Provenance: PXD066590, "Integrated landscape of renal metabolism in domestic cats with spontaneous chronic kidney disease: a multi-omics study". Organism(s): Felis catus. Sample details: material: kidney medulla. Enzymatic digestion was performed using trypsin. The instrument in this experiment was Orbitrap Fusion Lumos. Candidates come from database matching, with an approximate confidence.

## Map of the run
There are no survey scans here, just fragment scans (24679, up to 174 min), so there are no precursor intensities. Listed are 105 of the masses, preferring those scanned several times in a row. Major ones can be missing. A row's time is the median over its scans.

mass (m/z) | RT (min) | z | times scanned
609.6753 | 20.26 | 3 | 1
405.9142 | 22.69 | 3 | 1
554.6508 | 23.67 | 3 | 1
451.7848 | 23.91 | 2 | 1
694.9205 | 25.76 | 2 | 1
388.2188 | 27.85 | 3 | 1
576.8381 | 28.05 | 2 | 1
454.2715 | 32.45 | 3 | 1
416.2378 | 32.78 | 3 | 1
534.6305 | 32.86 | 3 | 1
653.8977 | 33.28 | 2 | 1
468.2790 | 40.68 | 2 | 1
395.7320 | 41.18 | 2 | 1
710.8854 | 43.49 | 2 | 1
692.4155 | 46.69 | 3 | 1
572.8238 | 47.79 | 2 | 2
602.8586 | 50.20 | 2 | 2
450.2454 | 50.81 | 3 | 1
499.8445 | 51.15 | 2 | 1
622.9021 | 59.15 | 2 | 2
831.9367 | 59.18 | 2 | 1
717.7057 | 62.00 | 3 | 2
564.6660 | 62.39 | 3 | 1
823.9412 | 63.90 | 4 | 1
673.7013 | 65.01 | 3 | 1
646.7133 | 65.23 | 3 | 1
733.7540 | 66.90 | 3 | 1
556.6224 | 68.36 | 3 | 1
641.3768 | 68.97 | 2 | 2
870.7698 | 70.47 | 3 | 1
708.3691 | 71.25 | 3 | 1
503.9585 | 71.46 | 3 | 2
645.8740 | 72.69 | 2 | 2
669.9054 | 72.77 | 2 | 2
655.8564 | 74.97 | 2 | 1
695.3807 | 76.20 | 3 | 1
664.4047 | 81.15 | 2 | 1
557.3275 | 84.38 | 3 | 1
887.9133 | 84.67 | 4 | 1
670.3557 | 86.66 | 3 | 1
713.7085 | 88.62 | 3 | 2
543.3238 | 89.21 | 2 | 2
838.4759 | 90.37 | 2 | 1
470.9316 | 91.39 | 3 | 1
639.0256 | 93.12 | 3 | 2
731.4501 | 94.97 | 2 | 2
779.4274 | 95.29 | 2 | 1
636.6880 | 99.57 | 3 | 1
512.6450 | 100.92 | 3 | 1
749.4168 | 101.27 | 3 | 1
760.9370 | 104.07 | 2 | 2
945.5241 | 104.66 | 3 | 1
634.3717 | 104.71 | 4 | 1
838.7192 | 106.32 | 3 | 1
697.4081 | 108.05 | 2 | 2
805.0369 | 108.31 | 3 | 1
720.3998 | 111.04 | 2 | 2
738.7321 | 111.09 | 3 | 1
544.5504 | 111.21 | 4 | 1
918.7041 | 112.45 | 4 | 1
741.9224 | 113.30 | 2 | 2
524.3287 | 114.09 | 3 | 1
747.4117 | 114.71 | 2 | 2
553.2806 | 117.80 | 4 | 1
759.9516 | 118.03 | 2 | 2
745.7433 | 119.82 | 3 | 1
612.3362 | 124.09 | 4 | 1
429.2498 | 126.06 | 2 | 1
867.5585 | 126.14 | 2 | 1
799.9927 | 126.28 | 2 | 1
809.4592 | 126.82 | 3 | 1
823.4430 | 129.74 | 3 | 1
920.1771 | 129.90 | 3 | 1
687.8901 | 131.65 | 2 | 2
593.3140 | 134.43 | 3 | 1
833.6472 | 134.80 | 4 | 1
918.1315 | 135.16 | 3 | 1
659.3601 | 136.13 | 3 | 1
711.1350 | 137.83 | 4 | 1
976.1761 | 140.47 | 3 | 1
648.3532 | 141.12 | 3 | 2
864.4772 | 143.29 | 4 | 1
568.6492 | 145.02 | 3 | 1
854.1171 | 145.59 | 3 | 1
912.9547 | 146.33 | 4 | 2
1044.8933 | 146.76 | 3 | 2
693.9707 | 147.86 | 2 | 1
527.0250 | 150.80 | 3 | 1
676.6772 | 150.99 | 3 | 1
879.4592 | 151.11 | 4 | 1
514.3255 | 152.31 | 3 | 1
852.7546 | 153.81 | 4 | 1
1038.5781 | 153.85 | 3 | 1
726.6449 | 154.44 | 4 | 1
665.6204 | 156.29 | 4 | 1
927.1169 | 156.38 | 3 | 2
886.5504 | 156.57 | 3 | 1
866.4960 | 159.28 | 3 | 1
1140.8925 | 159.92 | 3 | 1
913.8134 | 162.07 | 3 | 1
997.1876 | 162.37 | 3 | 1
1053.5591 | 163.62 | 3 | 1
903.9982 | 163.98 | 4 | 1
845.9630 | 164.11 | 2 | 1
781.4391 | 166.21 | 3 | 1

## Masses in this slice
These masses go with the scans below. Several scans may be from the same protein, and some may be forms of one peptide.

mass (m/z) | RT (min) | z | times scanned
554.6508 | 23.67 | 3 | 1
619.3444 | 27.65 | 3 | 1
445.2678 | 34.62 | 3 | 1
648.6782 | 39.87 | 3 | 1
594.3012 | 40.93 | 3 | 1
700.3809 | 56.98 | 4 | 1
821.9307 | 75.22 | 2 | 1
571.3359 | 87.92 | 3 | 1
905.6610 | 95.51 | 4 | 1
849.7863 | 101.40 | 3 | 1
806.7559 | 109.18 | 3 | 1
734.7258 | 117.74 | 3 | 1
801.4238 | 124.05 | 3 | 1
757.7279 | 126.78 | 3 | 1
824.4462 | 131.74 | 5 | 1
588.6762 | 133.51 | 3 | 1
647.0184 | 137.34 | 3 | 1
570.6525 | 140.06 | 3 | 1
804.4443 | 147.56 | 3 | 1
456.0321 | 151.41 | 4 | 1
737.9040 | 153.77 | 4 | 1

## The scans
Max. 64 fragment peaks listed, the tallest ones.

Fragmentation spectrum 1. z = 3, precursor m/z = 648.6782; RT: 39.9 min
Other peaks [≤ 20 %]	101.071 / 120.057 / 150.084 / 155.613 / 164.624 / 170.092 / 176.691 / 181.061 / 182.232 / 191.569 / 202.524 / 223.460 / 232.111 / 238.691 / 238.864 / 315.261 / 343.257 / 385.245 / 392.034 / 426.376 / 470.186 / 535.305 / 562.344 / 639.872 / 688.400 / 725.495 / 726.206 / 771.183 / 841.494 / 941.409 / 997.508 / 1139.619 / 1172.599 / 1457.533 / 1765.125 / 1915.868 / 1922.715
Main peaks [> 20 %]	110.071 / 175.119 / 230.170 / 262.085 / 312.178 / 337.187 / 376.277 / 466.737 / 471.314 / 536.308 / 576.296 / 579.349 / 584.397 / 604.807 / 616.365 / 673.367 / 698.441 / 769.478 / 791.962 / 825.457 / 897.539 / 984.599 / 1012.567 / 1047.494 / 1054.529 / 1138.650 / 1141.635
Assigned peaks: immonium Q at 101.071, immonium H at 110.071, cleaved tag at 230.170, a1 at 315.261, y3++ at 337.187, b1 at 343.257, y1 at 376.277, y5++ at 466.737, b2 at 471.314, y2 at 536.308, b3 at 584.397, y3 at 673.367, b4 at 698.441, b5 at 769.478, b6 at 897.539, b7 at 1012.567, y6 at 1047.494, b8 at 1172.599
Ranking: {"[TMT6plex]-LQINAQN[Deamidated]C[Carbamidomethyl]VHC[Carbamidomethyl]K[TMT6plex]": "99%"}
Protein: Electron transfer flavoprotein-ubiquinone oxidoreductase (ETFDH, U5Q9M7)

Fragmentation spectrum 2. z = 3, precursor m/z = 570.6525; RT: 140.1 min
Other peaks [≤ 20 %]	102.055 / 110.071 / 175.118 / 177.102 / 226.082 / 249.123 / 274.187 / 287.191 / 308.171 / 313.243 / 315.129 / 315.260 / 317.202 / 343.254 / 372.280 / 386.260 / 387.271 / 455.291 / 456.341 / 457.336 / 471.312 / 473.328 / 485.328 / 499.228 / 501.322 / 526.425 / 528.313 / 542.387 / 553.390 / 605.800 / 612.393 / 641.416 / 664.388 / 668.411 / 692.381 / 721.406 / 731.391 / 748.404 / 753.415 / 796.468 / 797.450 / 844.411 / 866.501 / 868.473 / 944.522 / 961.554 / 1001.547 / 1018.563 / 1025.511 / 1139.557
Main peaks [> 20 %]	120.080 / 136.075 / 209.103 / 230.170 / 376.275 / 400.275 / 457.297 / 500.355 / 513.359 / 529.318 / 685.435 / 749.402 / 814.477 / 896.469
Assigned peaks: nothing assigned
Ranking: not identified

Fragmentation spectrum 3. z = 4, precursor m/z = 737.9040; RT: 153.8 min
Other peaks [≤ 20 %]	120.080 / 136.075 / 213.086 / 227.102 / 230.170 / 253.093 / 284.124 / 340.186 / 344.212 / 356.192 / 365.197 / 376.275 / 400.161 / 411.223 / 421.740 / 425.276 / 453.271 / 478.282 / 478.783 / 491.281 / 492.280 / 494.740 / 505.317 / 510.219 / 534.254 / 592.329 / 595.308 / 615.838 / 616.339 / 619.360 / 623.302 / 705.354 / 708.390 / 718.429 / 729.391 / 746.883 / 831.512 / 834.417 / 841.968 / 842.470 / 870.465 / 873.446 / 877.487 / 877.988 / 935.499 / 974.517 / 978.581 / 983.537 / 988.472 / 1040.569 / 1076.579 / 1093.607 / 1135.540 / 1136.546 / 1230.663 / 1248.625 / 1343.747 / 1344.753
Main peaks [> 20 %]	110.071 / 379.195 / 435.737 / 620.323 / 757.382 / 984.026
Assigned peaks: immonium H at 110.071, immonium F at 120.080, internal-PD at 213.086, internal-PE at 227.102, cleaved tag at 230.170, internal-HD at 253.093, internal-PDA at 284.124, internal-PEL at 340.186, b1 at 344.212, y1 at 376.275, b4++ at 379.195, internal-HDF at 400.161, internal-APEL at 411.223, b5++ at 435.737, internal-PELI at 453.271, b2 at 491.281, b6++ at 492.280, y2 at 505.317, internal-PDAPE at 510.219, a3 at 592.329, y8++ at 615.838, y8++ 13C at 616.339, y3 at 619.360, b3 at 620.323, internal-PDAPEL at 623.302, internal-PELIHD at 705.354, y4 at 718.429, a4 at 729.391, b11++ at 746.883, b4 at 757.382, y5 at 831.512, y12++ at 841.968, a5 at 842.470, b5 at 870.465, y13++ at 877.487, y13++ 13C at 877.988, y15-H2O++ at 974.517, y6 at 978.581, prec+++ at 983.537, y7-NH3 at 1076.579, y7 at 1093.607, y8 at 1230.663, y9 at 1343.747, y9 13C at 1344.753
Ranking: {"[TMT6plex]-NFEHLIPDAPELIHDFLVNEK[TMT6plex]": "99%"}
Protein: Coatomer subunit beta (COPB1, A0ABI7YNT6)

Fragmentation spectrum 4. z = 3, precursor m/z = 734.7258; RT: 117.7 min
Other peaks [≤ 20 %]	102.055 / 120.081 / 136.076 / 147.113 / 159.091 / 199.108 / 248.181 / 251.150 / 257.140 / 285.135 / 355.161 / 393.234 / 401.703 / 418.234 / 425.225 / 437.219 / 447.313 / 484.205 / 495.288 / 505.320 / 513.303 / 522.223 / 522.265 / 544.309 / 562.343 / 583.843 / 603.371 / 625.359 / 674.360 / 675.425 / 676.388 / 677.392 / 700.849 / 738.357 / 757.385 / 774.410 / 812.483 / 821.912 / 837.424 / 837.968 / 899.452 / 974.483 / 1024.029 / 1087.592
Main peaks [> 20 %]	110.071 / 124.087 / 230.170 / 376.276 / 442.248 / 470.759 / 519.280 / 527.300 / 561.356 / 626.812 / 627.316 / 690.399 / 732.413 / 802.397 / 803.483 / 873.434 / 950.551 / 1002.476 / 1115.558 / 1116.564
Assigned peaks: immonium E at 102.055, immonium H at 110.071, immonium F at 120.081, internal-TP at 199.108, cleaved tag at 230.170, internal-IH at 251.150, internal-HF-CO at 257.140, internal-HF at 285.135, internal-PGEA at 355.161, y1 at 376.276, b2 at 418.234, y2 at 447.313, internal-PGEAE at 484.205, b3 at 519.280, y7++ at 544.309, y3 at 561.356, b10++ at 626.812, y4 at 690.399, b6 at 802.397, y5 at 803.483, b7 at 873.434, y6 at 950.551, a8 at 974.483, b8 at 1002.476, b9 at 1115.558, b9 13C at 1116.564
Ranking: {"[TMT6plex]-GMTPGEAEIHFLENAK[TMT6plex]": "99%"}
Protein: FERM domain-containing protein (EPB41L1, A0ABI7ZQX0)

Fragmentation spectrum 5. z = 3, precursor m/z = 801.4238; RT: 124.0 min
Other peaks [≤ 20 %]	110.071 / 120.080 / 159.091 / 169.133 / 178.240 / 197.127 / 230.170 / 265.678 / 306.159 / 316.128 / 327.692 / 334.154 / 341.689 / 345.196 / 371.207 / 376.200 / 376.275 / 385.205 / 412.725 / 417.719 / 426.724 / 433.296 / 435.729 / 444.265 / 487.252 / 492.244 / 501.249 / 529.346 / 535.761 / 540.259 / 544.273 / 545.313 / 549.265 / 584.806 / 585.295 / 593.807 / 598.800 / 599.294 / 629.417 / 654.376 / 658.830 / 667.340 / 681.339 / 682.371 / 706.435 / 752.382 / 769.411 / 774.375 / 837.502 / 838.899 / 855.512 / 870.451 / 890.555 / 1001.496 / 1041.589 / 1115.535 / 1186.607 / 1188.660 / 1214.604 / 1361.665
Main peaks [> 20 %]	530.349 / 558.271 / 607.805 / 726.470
Assigned peaks: immonium H at 110.071, immonium F at 120.080, immonium W at 159.091, internal-PV-CO at 169.133, internal-PV at 197.127, cleaved tag at 230.170, y3++ at 265.678, internal-FW-CO at 306.159, internal-WE at 316.128, internal-FW at 334.154, b4++ at 341.689, b1 at 345.196, b5-H2O++ at 376.200, y1 at 376.275, b5++ at 385.205, b6-H2O++ at 426.724, y2 at 433.296, b6++ at 435.729, b2 at 444.265, b7-H2O++ at 492.244, b7++ at 501.249, y3 at 530.349, b3 at 545.313, b8-H2O++ at 549.265, b8++ at 558.271, b9-H2O++ at 598.800, b9-NH3++ at 599.294, b9++ at 607.805, y4 at 629.417, a4 at 654.376, b10++ at 681.339, b4 at 682.371, y5 at 726.470, b5 at 769.411, b11++ at 774.375, y6-H2O at 837.502, b12++ at 838.899, y6 at 855.512, b6 at 870.451, b7 at 1001.496, y7 at 1041.589, b8 at 1115.535, a9 at 1186.607, y8 at 1188.660, b9 at 1214.604, b10 at 1361.665
Ranking: {"[TMT6plex]-DVTHSTMNVFWEPVPGK[TMT6plex]": "99%"}
Protein: Collagen type XII alpha 1 chain (COL12A1, A0ABI7XGY5)

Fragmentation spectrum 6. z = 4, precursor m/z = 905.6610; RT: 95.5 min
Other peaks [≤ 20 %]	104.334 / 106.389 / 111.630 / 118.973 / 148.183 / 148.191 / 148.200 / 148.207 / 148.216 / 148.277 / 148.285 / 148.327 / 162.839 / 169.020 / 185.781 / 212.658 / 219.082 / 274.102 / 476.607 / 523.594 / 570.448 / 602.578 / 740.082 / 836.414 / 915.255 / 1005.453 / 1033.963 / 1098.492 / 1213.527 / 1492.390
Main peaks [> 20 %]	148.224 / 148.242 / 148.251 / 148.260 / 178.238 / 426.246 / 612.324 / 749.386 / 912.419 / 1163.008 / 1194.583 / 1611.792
Assigned peaks: y4 at 426.246, y5 at 612.324, y6 at 749.386, y7 at 836.414, b13++ at 912.419, b15++ at 1005.453, b16++ at 1033.963, b17++ at 1098.492, b18++ at 1163.008, y10 at 1194.583, b19++ at 1213.527
Ranking: {"[TMT6plex]-YTTDAC[Carbamidomethyl]ELPEREEGEGEETPNFSHWGPPR": "90%"}
Protein: PATJ crumbs cell polarity complex component (PATJ, A0ABI7ZVG1)

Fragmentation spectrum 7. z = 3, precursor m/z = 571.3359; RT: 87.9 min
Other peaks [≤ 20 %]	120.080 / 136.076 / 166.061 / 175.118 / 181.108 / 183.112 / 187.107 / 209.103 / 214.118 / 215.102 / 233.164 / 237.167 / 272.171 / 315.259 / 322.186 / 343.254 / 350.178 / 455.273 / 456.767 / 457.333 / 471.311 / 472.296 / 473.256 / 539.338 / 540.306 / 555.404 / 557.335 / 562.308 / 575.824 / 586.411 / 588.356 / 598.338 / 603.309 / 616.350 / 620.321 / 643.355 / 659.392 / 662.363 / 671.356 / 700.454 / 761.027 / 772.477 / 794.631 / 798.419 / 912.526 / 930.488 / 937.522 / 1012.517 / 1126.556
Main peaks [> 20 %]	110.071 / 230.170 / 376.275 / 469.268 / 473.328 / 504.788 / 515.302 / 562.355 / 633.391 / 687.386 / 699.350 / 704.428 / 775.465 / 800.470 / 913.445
Assigned peaks: immonium H at 110.071, internal-HA-CO at 181.108, internal-HA at 209.103, internal-AAA at 214.118, cleaved tag at 230.170, a1 at 315.259, internal-ALH at 322.186, b1 at 343.254, y1 at 376.275, y6++ at 456.767, b7++ at 469.268, b8++ at 504.788, b3 at 515.302, b9++ at 540.306, y2 at 562.355, b10++ at 575.824, a4 at 588.356, b4-H2O at 598.338, b4 at 616.350, y3 at 633.391, a5 at 659.392, b5 at 687.386, y4 at 704.428, a6 at 772.477, y5 at 775.465, b6 at 800.470, y6 at 912.526, b7 at 937.522
Ranking: {"[TMT6plex]-LGDTALHAAAWK[TMT6plex]": "99%"}
Protein: Osteoclast-stimulating factor 1 (OSTF1, A0ABI7YQL7)

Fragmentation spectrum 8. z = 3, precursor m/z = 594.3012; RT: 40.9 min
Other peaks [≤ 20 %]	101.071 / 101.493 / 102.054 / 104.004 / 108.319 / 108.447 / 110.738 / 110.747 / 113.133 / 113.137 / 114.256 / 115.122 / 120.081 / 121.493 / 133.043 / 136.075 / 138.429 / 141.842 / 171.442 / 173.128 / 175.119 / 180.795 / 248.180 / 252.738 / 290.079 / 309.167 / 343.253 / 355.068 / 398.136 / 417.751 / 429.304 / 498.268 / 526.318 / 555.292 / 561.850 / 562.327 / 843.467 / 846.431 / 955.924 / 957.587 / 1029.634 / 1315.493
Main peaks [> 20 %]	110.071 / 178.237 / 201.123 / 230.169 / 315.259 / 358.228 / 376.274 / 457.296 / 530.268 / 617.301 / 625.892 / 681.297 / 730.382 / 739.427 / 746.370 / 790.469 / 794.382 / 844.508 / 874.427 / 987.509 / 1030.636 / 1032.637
Assigned peaks: immonium Q at 101.071, immonium E at 102.054, immonium C(cam) at 133.043, y1 at 175.119, cleaved tag at 230.169, b1 at 358.228, a2 at 429.304, b2 at 457.296, y5-CH4SO at 530.268, y6-CH4SO at 617.301, y6 at 681.297, y7-CH4SO at 730.382, b4 at 746.370, y7 at 794.382, y8-CH4SO at 843.467, a5 at 846.431, b5 at 874.427, b6 at 987.509
Ranking: {"[TMT6plex]-QVC[Carbamidomethyl]EQLISGQM[Oxidation]SR": "99%"}
Protein: Collagen type XII alpha 1 chain (COL12A1, A0ABI7XGY5)

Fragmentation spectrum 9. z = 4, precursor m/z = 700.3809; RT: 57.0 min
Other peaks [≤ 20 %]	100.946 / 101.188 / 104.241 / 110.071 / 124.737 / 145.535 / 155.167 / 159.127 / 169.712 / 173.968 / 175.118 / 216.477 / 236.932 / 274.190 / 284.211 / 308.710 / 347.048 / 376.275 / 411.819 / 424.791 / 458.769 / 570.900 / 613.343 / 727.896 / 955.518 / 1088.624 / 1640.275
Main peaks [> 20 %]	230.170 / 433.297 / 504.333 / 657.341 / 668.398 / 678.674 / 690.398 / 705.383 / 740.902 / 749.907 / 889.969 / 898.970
Assigned peaks: immonium H at 110.071, cleaved tag at 230.170, y1 at 376.275, y2 at 433.297, y3 at 504.333, b11++ at 613.343, y5 at 690.398, b13-H2O++ at 705.383, y15-H2O++ at 727.896, b14-H2O++ at 740.902, b14++ at 749.907, b18-H2O++ at 889.969, b18++ at 898.970, b19++ at 955.518, b10 at 1088.624
Ranking: {"[TMT6plex]-LGASTSAVATHTTAPSGGLAGAGEAGK[TMT6plex]": "90%"}
Protein: Coronin (CORO1B, A0ABI8A6A9)

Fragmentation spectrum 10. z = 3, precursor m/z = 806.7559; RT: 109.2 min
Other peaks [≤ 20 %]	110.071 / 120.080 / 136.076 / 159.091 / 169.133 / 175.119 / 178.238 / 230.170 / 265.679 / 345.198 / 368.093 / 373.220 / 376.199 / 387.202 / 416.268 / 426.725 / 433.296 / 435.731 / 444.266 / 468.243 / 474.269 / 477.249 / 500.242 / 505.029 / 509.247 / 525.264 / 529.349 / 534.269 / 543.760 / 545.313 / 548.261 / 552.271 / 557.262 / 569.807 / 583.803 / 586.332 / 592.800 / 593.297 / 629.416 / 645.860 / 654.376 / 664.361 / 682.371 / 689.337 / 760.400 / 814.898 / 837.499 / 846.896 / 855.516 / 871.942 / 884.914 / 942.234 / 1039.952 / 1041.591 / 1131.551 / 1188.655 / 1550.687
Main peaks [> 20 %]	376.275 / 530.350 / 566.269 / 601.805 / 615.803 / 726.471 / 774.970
Compared with scan 5, the neutral mass is about 16.00 Da heavier. Shared peaks include scan 5's y2, y3, y3++, y4, y5, y6, y7 and y8. Moved by the same mass, divided by the ion's charge: that scan's b7++ to 509.247, b8++ to 566.269, b9++ to 615.803, b10++ to 689.337, b12++ to 846.896.
Assigned peaks: immonium H at 110.071, immonium F at 120.080, immonium W at 159.091, cleaved tag at 230.170, y3++ at 265.679, b1 at 345.198, b5-H2O++ at 376.199, y1 at 376.275, a2 at 416.268, b6-H2O++ at 426.725, y2 at 433.296, b6++ at 435.731, b2 at 444.266, b7-H2O++ at 500.242, b7++ at 509.247, y3 at 530.350, b3 at 545.313, b8-H2O++ at 557.262, b8++ at 566.269, b9++ at 615.803, y4 at 629.416, a4 at 654.376, b4-H2O at 664.361, b4 at 682.371, b10++ at 689.337, y5 at 726.471, y6-H2O at 837.499, b12++ at 846.896, y6 at 855.516, y7 at 1041.591, y8 at 1188.655
Ranking: {"[TMT6plex]-DVTHSTM[Oxidation]NVFWEPVPGK[TMT6plex]": "99%"}
Protein: Collagen type XII alpha 1 chain (COL12A1, A0ABI7XGY5)

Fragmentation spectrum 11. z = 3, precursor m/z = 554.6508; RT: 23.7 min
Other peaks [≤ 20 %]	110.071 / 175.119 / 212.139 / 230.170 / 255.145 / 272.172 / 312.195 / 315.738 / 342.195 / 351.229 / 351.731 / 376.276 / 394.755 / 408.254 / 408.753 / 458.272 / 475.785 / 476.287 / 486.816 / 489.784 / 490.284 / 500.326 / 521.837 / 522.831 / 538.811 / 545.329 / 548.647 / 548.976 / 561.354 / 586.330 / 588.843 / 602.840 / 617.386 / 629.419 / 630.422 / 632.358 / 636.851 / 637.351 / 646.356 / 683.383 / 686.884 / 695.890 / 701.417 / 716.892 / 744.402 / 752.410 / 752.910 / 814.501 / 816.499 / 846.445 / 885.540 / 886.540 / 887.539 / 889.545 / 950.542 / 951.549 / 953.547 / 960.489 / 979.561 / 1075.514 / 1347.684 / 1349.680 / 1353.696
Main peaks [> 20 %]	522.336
Assigned peaks: y1 at 175.119, cleaved tag at 230.170, y2-NH3 at 255.145, y2 at 272.172, y6++ at 342.195, b2++ at 351.731, b3++ at 408.753, y4 at 458.272, b4++ at 490.284, b5++ at 538.811, prec-H2O+++ at 548.647, prec-NH3+++ at 548.976, y5 at 586.330, b6++ at 602.840, b7-H2O++ at 637.351, b7++ at 646.356, y6 at 683.383, b8-H2O++ at 686.884, b8++ at 695.890, b3 at 816.499, y7 at 846.445, y8 at 960.489, b4 at 979.561, y9 at 1075.514
Ranking: {"[TMT6plex]-K[TMT6plex]DNYPQSVPR": "99%"}
Protein: Myosin IC (MYO1C, A0ABI8ALD7)

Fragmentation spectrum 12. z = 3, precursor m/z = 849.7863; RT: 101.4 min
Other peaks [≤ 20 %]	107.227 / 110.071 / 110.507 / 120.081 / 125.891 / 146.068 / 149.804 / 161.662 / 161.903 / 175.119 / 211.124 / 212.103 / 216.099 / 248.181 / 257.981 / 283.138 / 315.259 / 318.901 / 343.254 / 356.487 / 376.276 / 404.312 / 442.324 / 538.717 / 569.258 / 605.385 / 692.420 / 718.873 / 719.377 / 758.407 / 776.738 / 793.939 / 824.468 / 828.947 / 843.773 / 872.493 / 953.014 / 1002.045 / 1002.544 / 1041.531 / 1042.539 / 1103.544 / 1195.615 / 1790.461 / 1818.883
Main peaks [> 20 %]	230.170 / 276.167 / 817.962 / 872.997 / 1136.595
Assigned peaks: y1 at 175.119, y4-NH3++ at 216.099, cleaved tag at 230.170, y2 at 276.167, a1 at 315.259, b1 at 343.254, b2 at 442.324, b3 at 605.385, b4 at 692.420, b13++ at 793.939, b14-NH3++ at 828.947, b17++ at 1002.045, b17++ 13C at 1002.544, b20++ at 1136.595
Ranking: {"[TMT6plex]-IVYSPVAGTRPSESMVVPGN[Deamidated]TR": "40%", "none of these": "60%"}
Protein: Collagen type XII alpha 1 chain (COL12A1, A0ABI7XGY5), if the peptide is right

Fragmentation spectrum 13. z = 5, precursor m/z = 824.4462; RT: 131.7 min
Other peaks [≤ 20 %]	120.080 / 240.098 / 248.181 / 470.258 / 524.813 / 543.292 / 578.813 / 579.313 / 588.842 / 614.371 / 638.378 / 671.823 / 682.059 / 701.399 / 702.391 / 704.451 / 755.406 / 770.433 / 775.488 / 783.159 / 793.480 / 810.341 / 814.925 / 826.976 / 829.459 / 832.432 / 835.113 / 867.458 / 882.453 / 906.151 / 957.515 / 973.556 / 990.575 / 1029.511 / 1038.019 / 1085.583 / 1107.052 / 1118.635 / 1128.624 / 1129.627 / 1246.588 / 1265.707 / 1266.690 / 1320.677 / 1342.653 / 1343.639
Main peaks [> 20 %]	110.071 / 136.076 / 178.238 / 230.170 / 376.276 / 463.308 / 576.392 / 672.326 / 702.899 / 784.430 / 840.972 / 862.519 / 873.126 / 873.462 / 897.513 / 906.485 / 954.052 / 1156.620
Assigned peaks: immonium H at 110.071, immonium F at 120.080, immonium Y at 136.076, cleaved tag at 230.170, y1 at 376.276, y2 at 463.308, b5++ at 524.813, y3 at 576.392, b6++ at 588.842, b7++ at 638.378, b13+++ at 682.059, b8++ at 702.899, y4 at 704.451, y5 at 775.488, b9++ at 784.430, b18+++ at 835.113, b10++ at 840.972, y6 at 862.519, b19+++ at 873.126, b19+++ 13C at 873.462, b11++ at 897.513, b20+++ at 906.151, b20+++ 13C at 906.485, b12++ at 954.052, y7-NH3 at 973.556, y7 at 990.575, y17-NH3++ at 1029.511, y17++ at 1038.019, y8 at 1118.635, b16-NH3++ at 1128.624, y9 at 1265.707
Ranking: {"[TMT6plex]-AENFK[TMT6plex]QVEYLLIHGTADDNVHFQQSAQISK[TMT6plex]": "99%"}
Protein: Dipeptidyl peptidase 4 (DPP4, Q9N2I7)

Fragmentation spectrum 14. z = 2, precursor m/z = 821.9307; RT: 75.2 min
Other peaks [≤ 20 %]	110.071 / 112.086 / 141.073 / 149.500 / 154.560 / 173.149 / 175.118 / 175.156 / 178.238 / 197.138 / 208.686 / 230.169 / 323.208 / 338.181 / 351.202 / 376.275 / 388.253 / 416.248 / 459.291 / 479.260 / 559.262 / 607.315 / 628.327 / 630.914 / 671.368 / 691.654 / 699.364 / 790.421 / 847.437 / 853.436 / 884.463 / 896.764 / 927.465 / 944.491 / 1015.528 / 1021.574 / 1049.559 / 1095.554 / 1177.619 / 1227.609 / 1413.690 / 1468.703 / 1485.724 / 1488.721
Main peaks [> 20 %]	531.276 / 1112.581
Assigned peaks: immonium R-NH3 at 112.086, y1 at 175.118, cleaved tag at 230.169, y2 at 338.181, internal-PGPV at 351.202, a1 at 388.253, b1 at 416.248, internal-PGPVQ at 479.260, b2 at 531.276, internal-PGPVQQ at 607.315, b3 at 628.327, a4 at 671.368, b4 at 699.364, y6 at 790.421, y7 at 847.437, b6 at 853.436, y8-NH3 at 927.465, y8 at 944.491, y9 at 1015.528, b8 at 1049.559, y10-NH3 at 1095.554, y10 at 1112.581, b9 at 1177.619, y11 at 1227.609
Ranking: {"[TMT6plex]-WDPAPGPVQQYR": "99%"}
Protein: Collagen type XII alpha 1 chain (COL12A1, A0ABI7XGY5)

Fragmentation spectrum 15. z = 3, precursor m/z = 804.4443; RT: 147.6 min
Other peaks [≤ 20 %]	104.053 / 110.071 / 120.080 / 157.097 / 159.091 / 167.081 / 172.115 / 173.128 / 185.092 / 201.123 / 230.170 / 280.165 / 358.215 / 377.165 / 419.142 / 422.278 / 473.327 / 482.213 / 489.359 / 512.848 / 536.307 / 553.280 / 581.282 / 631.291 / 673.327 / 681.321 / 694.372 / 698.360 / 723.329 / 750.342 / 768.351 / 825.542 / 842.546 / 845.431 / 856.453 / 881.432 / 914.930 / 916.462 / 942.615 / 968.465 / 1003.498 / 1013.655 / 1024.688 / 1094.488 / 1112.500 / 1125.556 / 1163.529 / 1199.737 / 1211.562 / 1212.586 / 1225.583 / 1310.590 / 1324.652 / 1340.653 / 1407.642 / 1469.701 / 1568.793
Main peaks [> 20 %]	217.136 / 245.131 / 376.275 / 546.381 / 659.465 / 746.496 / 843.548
Assigned peaks: immonium M at 104.053, immonium H at 110.071, internal-PS-CO at 157.097, immonium W at 159.091, internal-PS-H2O at 167.081, internal-IS-CO at 173.128, internal-PS at 185.092, internal-IS at 201.123, a2 at 217.136, cleaved tag at 230.170, b2 at 245.131, b3 at 358.215, y1 at 376.275, internal-SSED at 419.142, y6++ at 422.278, internal-HSWA at 482.213, y2 at 489.359, y3 at 546.381, y4 at 659.465, y5 at 746.496, y6-H2O at 825.542, y6 at 843.548, y7 at 942.615, y8 at 1013.655, b10 at 1125.556, y9 at 1199.737, b11 at 1212.586, b13 at 1469.701
Ranking: {"MLISSEDVLHSWAVPSLGLK[TMT6plex]": "99%"}
Protein: Cytochrome c oxidase subunit 2 (MT-CO2, P48890)

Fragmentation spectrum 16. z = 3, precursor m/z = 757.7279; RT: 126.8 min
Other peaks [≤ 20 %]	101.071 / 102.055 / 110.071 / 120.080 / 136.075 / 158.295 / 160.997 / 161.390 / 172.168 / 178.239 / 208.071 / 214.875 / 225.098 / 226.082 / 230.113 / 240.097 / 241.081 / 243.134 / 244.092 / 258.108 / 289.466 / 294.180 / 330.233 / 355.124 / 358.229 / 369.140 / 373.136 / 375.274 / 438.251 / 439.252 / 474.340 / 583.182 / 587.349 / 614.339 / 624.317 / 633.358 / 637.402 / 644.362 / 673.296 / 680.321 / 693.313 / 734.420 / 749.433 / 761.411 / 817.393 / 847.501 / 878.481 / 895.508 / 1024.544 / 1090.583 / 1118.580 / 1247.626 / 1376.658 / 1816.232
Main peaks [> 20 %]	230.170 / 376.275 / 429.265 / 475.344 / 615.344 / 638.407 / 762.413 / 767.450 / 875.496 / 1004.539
Assigned peaks: immonium Q at 101.071, immonium E at 102.055, immonium F at 120.080, immonium Y at 136.075, internal-EN-H2O at 226.082, internal-EQ-CO at 230.113, cleaved tag at 230.170, internal-EQ-H2O at 240.097, internal-IE at 243.134, internal-EN at 244.092, internal-EQ at 258.108, a1 at 330.233, internal-ENE-H2O at 355.124, b1 at 358.229, internal-ENE at 373.136, y1 at 376.275, b2 at 429.265, y5-H2O++ at 439.252, y2 at 475.344, a3 at 587.349, b3 at 615.344, y3 at 638.407, a4 at 734.420, y4-H2O at 749.433, b4 at 762.413, y4 at 767.450, a5 at 847.501, b5 at 875.496, y5-NH3 at 878.481, y5 at 895.508, b6 at 1004.539, y6 at 1024.544, a7 at 1090.583, b7 at 1118.580, b8 at 1247.626, b9 at 1376.658
Ranking: {"[TMT6plex]-QAWFIENEEQEYVK[TMT6plex]": "99%"}
Protein: Annexin (ANXA1, A0ABI7YAP7)

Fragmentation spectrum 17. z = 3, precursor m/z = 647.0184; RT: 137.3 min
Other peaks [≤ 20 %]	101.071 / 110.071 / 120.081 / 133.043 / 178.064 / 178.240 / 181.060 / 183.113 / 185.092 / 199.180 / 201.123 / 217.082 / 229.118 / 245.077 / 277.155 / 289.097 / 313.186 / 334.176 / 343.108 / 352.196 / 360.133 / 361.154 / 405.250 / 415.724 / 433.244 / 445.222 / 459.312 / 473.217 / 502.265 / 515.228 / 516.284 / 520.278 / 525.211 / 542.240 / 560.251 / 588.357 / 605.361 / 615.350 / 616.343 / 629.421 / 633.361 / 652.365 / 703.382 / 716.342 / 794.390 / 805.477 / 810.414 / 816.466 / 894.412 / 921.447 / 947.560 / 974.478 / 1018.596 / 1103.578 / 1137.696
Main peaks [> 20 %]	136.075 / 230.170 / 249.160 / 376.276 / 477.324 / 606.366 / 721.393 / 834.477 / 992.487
Assigned peaks: immonium Q at 101.071, immonium C(cam) at 133.043, immonium Y at 136.075, internal-SL-H2O at 183.113, internal-SL at 201.123, internal-DE-CO at 217.082, internal-LD at 229.118, cleaved tag at 230.170, internal-DE at 245.077, a2 at 249.160, b2 at 277.155, internal-C[Carbamidomethyl]Q at 289.097, internal-QAI at 313.186, b3 at 334.176, y4-H2O++ at 352.196, internal-C[Carbamidomethyl]QA at 360.133, internal-SLC[Carbamidomethyl] at 361.154, y1 at 376.276, a4 at 405.250, b4 at 433.244, y2-H2O at 459.312, internal-LC[Carbamidomethyl]QA at 473.217, y2 at 477.324, b5-H2O at 502.265, b5 at 520.278, y3-H2O at 588.357, y3 at 606.366, b6-H2O at 615.350, b6 at 633.361, y4-H2O at 703.382, y4 at 721.393, y5-H2O at 816.466, y5 at 834.477, b8 at 921.447, y6 at 947.560, b9-H2O at 974.478, b9 at 992.487, y7 at 1018.596
Ranking: {"LYGVSLC[Carbamidomethyl]QAILDETK[TMT6plex]": "99%"}
Protein: Annexin (ANXA1, A0ABI7YAP7)

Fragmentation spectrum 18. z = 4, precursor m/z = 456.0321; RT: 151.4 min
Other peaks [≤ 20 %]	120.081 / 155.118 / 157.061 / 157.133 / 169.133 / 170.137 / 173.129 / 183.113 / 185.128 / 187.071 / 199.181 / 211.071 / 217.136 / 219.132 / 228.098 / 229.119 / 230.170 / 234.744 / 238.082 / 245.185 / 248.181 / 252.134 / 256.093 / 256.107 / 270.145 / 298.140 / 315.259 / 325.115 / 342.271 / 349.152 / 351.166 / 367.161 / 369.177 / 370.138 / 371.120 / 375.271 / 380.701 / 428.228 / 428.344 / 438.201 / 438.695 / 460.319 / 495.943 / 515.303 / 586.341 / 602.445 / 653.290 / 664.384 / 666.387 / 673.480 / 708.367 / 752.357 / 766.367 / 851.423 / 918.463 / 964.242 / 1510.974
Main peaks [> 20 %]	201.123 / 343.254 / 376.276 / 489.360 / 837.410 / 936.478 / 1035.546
Assigned peaks: a2 at 157.133, internal-LS-CO at 173.129, internal-LS-H2O at 183.113, b2 at 185.128, internal-LS at 201.123, internal-EV at 229.119, cleaved tag at 230.170, y2++ at 245.185, y1 at 376.276, y2 at 489.360, y3 at 602.445, y4 at 673.480, b7 at 708.367, b8 at 837.410, b9-H2O at 918.463, b9 at 936.478, b10 at 1035.546
Ranking: {"ALSGHLEEVVLALLK[TMT6plex]": "99%"}
Protein: Annexin (ANXA1, A0ABI7YAP7)

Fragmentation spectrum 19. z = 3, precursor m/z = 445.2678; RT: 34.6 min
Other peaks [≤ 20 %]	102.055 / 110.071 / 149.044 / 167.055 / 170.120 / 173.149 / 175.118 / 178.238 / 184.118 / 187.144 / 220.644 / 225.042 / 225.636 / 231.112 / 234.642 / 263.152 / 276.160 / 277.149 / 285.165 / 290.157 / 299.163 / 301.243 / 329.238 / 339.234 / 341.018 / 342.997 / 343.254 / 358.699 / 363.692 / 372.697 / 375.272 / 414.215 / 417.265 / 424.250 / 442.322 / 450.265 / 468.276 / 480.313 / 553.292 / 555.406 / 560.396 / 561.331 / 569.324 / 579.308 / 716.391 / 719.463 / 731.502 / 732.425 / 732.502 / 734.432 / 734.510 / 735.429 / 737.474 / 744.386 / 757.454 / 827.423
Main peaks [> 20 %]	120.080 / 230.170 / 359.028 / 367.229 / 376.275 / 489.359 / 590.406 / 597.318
Assigned peaks: immonium E at 102.055, immonium H at 110.071, immonium F at 120.080, b1++ at 184.118, b2-H2O++ at 225.636, cleaved tag at 230.170, b2++ at 234.642, b3-H2O++ at 290.157, b3++ at 299.163, a1 at 339.234, b4-H2O++ at 363.692, b1 at 367.229, b4++ at 372.697, y1 at 376.275, b5-H2O++ at 414.215, b2-H2O at 450.265, b2 at 468.276, y2 at 489.359, a3 at 569.324, b3-H2O at 579.308, y3 at 590.406, b3 at 597.318, a4 at 716.391, y4-H2O at 719.463, y4 at 737.474, b4 at 744.386, b5-H2O at 827.423
Ranking: {"[TMT6plex]-HTEFTLK[TMT6plex]": "98%"}
Protein: Collagen type XII alpha 1 chain (COL12A1, A0ABI7XGY5)

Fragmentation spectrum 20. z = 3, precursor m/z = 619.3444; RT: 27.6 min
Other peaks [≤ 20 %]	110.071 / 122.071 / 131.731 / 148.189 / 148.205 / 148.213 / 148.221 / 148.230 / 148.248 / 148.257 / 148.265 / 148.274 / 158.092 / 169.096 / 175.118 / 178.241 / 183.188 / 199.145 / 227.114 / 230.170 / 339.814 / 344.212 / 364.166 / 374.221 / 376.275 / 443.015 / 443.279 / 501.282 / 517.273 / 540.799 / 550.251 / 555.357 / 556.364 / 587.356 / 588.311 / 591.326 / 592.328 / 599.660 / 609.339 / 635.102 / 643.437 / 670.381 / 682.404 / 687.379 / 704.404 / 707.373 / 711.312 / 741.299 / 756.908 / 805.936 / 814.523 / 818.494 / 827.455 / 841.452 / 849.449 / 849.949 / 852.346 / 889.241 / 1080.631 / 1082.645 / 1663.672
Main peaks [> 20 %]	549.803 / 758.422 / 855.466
Assigned peaks: y1-NH3 at 158.092, internal-PA at 169.096, y1 at 175.118, cleaved tag at 230.170, b1 at 344.212, b2 at 443.279, b7++ at 501.282, y5 at 517.273, b8-H2O++ at 540.799, b8++ at 549.803, b3 at 556.364, y6 at 588.311, b11++ at 670.381, y7 at 687.379, y14++ at 707.373, y15++ at 756.908, b5 at 758.422, b14++ at 805.936, b15++ at 841.452, y9 at 855.466
Ranking: {"[TMT6plex]-NVLSDSRPAVAPSSAR": "99%"}
Protein: Coronin (CORO1B, A0ABI8A6A9)

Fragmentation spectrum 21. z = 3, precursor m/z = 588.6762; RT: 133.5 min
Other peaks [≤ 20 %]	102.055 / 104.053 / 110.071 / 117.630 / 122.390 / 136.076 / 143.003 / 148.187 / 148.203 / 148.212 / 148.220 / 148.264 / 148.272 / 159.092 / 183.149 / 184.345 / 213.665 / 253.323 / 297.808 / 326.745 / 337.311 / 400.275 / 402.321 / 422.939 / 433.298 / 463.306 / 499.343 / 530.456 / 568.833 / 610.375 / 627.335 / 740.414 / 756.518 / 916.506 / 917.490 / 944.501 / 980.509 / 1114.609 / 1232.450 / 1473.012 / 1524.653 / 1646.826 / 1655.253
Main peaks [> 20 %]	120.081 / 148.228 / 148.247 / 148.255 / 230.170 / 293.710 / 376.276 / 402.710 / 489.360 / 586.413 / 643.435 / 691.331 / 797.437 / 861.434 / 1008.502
Assigned peaks: immonium E at 102.055, immonium M at 104.053, immonium F at 120.081, cleaved tag at 230.170, y3++ at 293.710, y1 at 376.276, y2 at 489.360, y3 at 586.413, b4-CH4SO at 627.335, y4 at 643.435, b4 at 691.331, b5-CH4SO at 740.414, y5 at 756.518, b6-CH4SO at 797.437, b6 at 861.434, b7-CH4SO at 944.501, a7 at 980.509, b7 at 1008.502, b9-CH4SO at 1114.609
Ranking: {"[TMT6plex]-M[Oxidation]AENLGFLGPLK[TMT6plex]": "99%"}
Protein: Succinate--CoA ligase [GDP-forming] subunit beta, mitochondrial (SUCLG2, A0ABI7W7C0)

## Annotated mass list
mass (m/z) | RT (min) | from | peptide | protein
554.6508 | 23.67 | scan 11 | [TMT6plex]-K[TMT6plex]DNYPQSVPR | MYO1C
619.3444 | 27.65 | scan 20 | [TMT6plex]-NVLSDSRPAVAPSSAR | CORO1B
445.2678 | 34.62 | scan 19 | [TMT6plex]-HTEFTLK[TMT6plex] | COL12A1
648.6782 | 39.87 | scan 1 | [TMT6plex]-LQINAQN[Deamidated]C[Carbamidomethyl]VHC[Carbamidomethyl]K[TMT6plex] | ETFDH
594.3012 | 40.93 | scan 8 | [TMT6plex]-QVC[Carbamidomethyl]EQLISGQM[Oxidation]SR | COL12A1
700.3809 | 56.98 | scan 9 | [TMT6plex]-LGASTSAVATHTTAPSGGLAGAGEAGK[TMT6plex] | CORO1B
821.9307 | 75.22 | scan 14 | [TMT6plex]-WDPAPGPVQQYR | COL12A1
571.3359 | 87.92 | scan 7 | [TMT6plex]-LGDTALHAAAWK[TMT6plex] | OSTF1
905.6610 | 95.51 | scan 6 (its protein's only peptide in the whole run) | [TMT6plex]-YTTDAC[Carbamidomethyl]ELPEREEGEGEETPNFSHWGPPR | PATJ (rests on one peptide)
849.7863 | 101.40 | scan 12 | [TMT6plex]-IVYSPVAGTRPSESMVVPGN[Deamidated]TR (only a guess) | COL12A1, if the peptide is right
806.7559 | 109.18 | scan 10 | [TMT6plex]-DVTHSTM[Oxidation]NVFWEPVPGK[TMT6plex] | COL12A1
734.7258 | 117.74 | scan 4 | [TMT6plex]-GMTPGEAEIHFLENAK[TMT6plex] | EPB41L1
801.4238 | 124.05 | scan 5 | [TMT6plex]-DVTHSTMNVFWEPVPGK[TMT6plex] | COL12A1
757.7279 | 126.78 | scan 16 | [TMT6plex]-QAWFIENEEQEYVK[TMT6plex] | ANXA1
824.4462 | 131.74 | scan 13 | [TMT6plex]-AENFK[TMT6plex]QVEYLLIHGTADDNVHFQQSAQISK[TMT6plex] | DPP4
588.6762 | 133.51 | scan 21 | [TMT6plex]-M[Oxidation]AENLGFLGPLK[TMT6plex] | SUCLG2
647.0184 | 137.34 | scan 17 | LYGVSLC[Carbamidomethyl]QAILDETK[TMT6plex] | ANXA1
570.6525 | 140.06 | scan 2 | unknown | -
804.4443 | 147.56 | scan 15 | MLISSEDVLHSWAVPSLGLK[TMT6plex] | MT-CO2
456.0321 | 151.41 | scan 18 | ALSGHLEEVVLALLK[TMT6plex] | ANXA1
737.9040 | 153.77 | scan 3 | [TMT6plex]-NFEHLIPDAPELIHDFLVNEK[TMT6plex] | COPB1

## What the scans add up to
- Scans 5, 8, 10, 14 and 19: 4 peptides of Collagen type XII alpha 1 chain (COL12A1, A0ABI7XGY5). These scans cover residues 489-495, 1576-1592, 1953-1964 and 2909-2921 of its 3062 residues. Scan 12 may belong here too.
- Scans 9 and 20: 2 peptides of Coronin (CORO1B, A0ABI8A6A9). These scans cover residues 557-599 of its 636 residues.
- Scans 16, 17 and 18: 3 peptides of Annexin (ANXA1, A0ABI7YAP7). These scans cover residues 29-42, 118-132 and 337-351 of its 364 residues.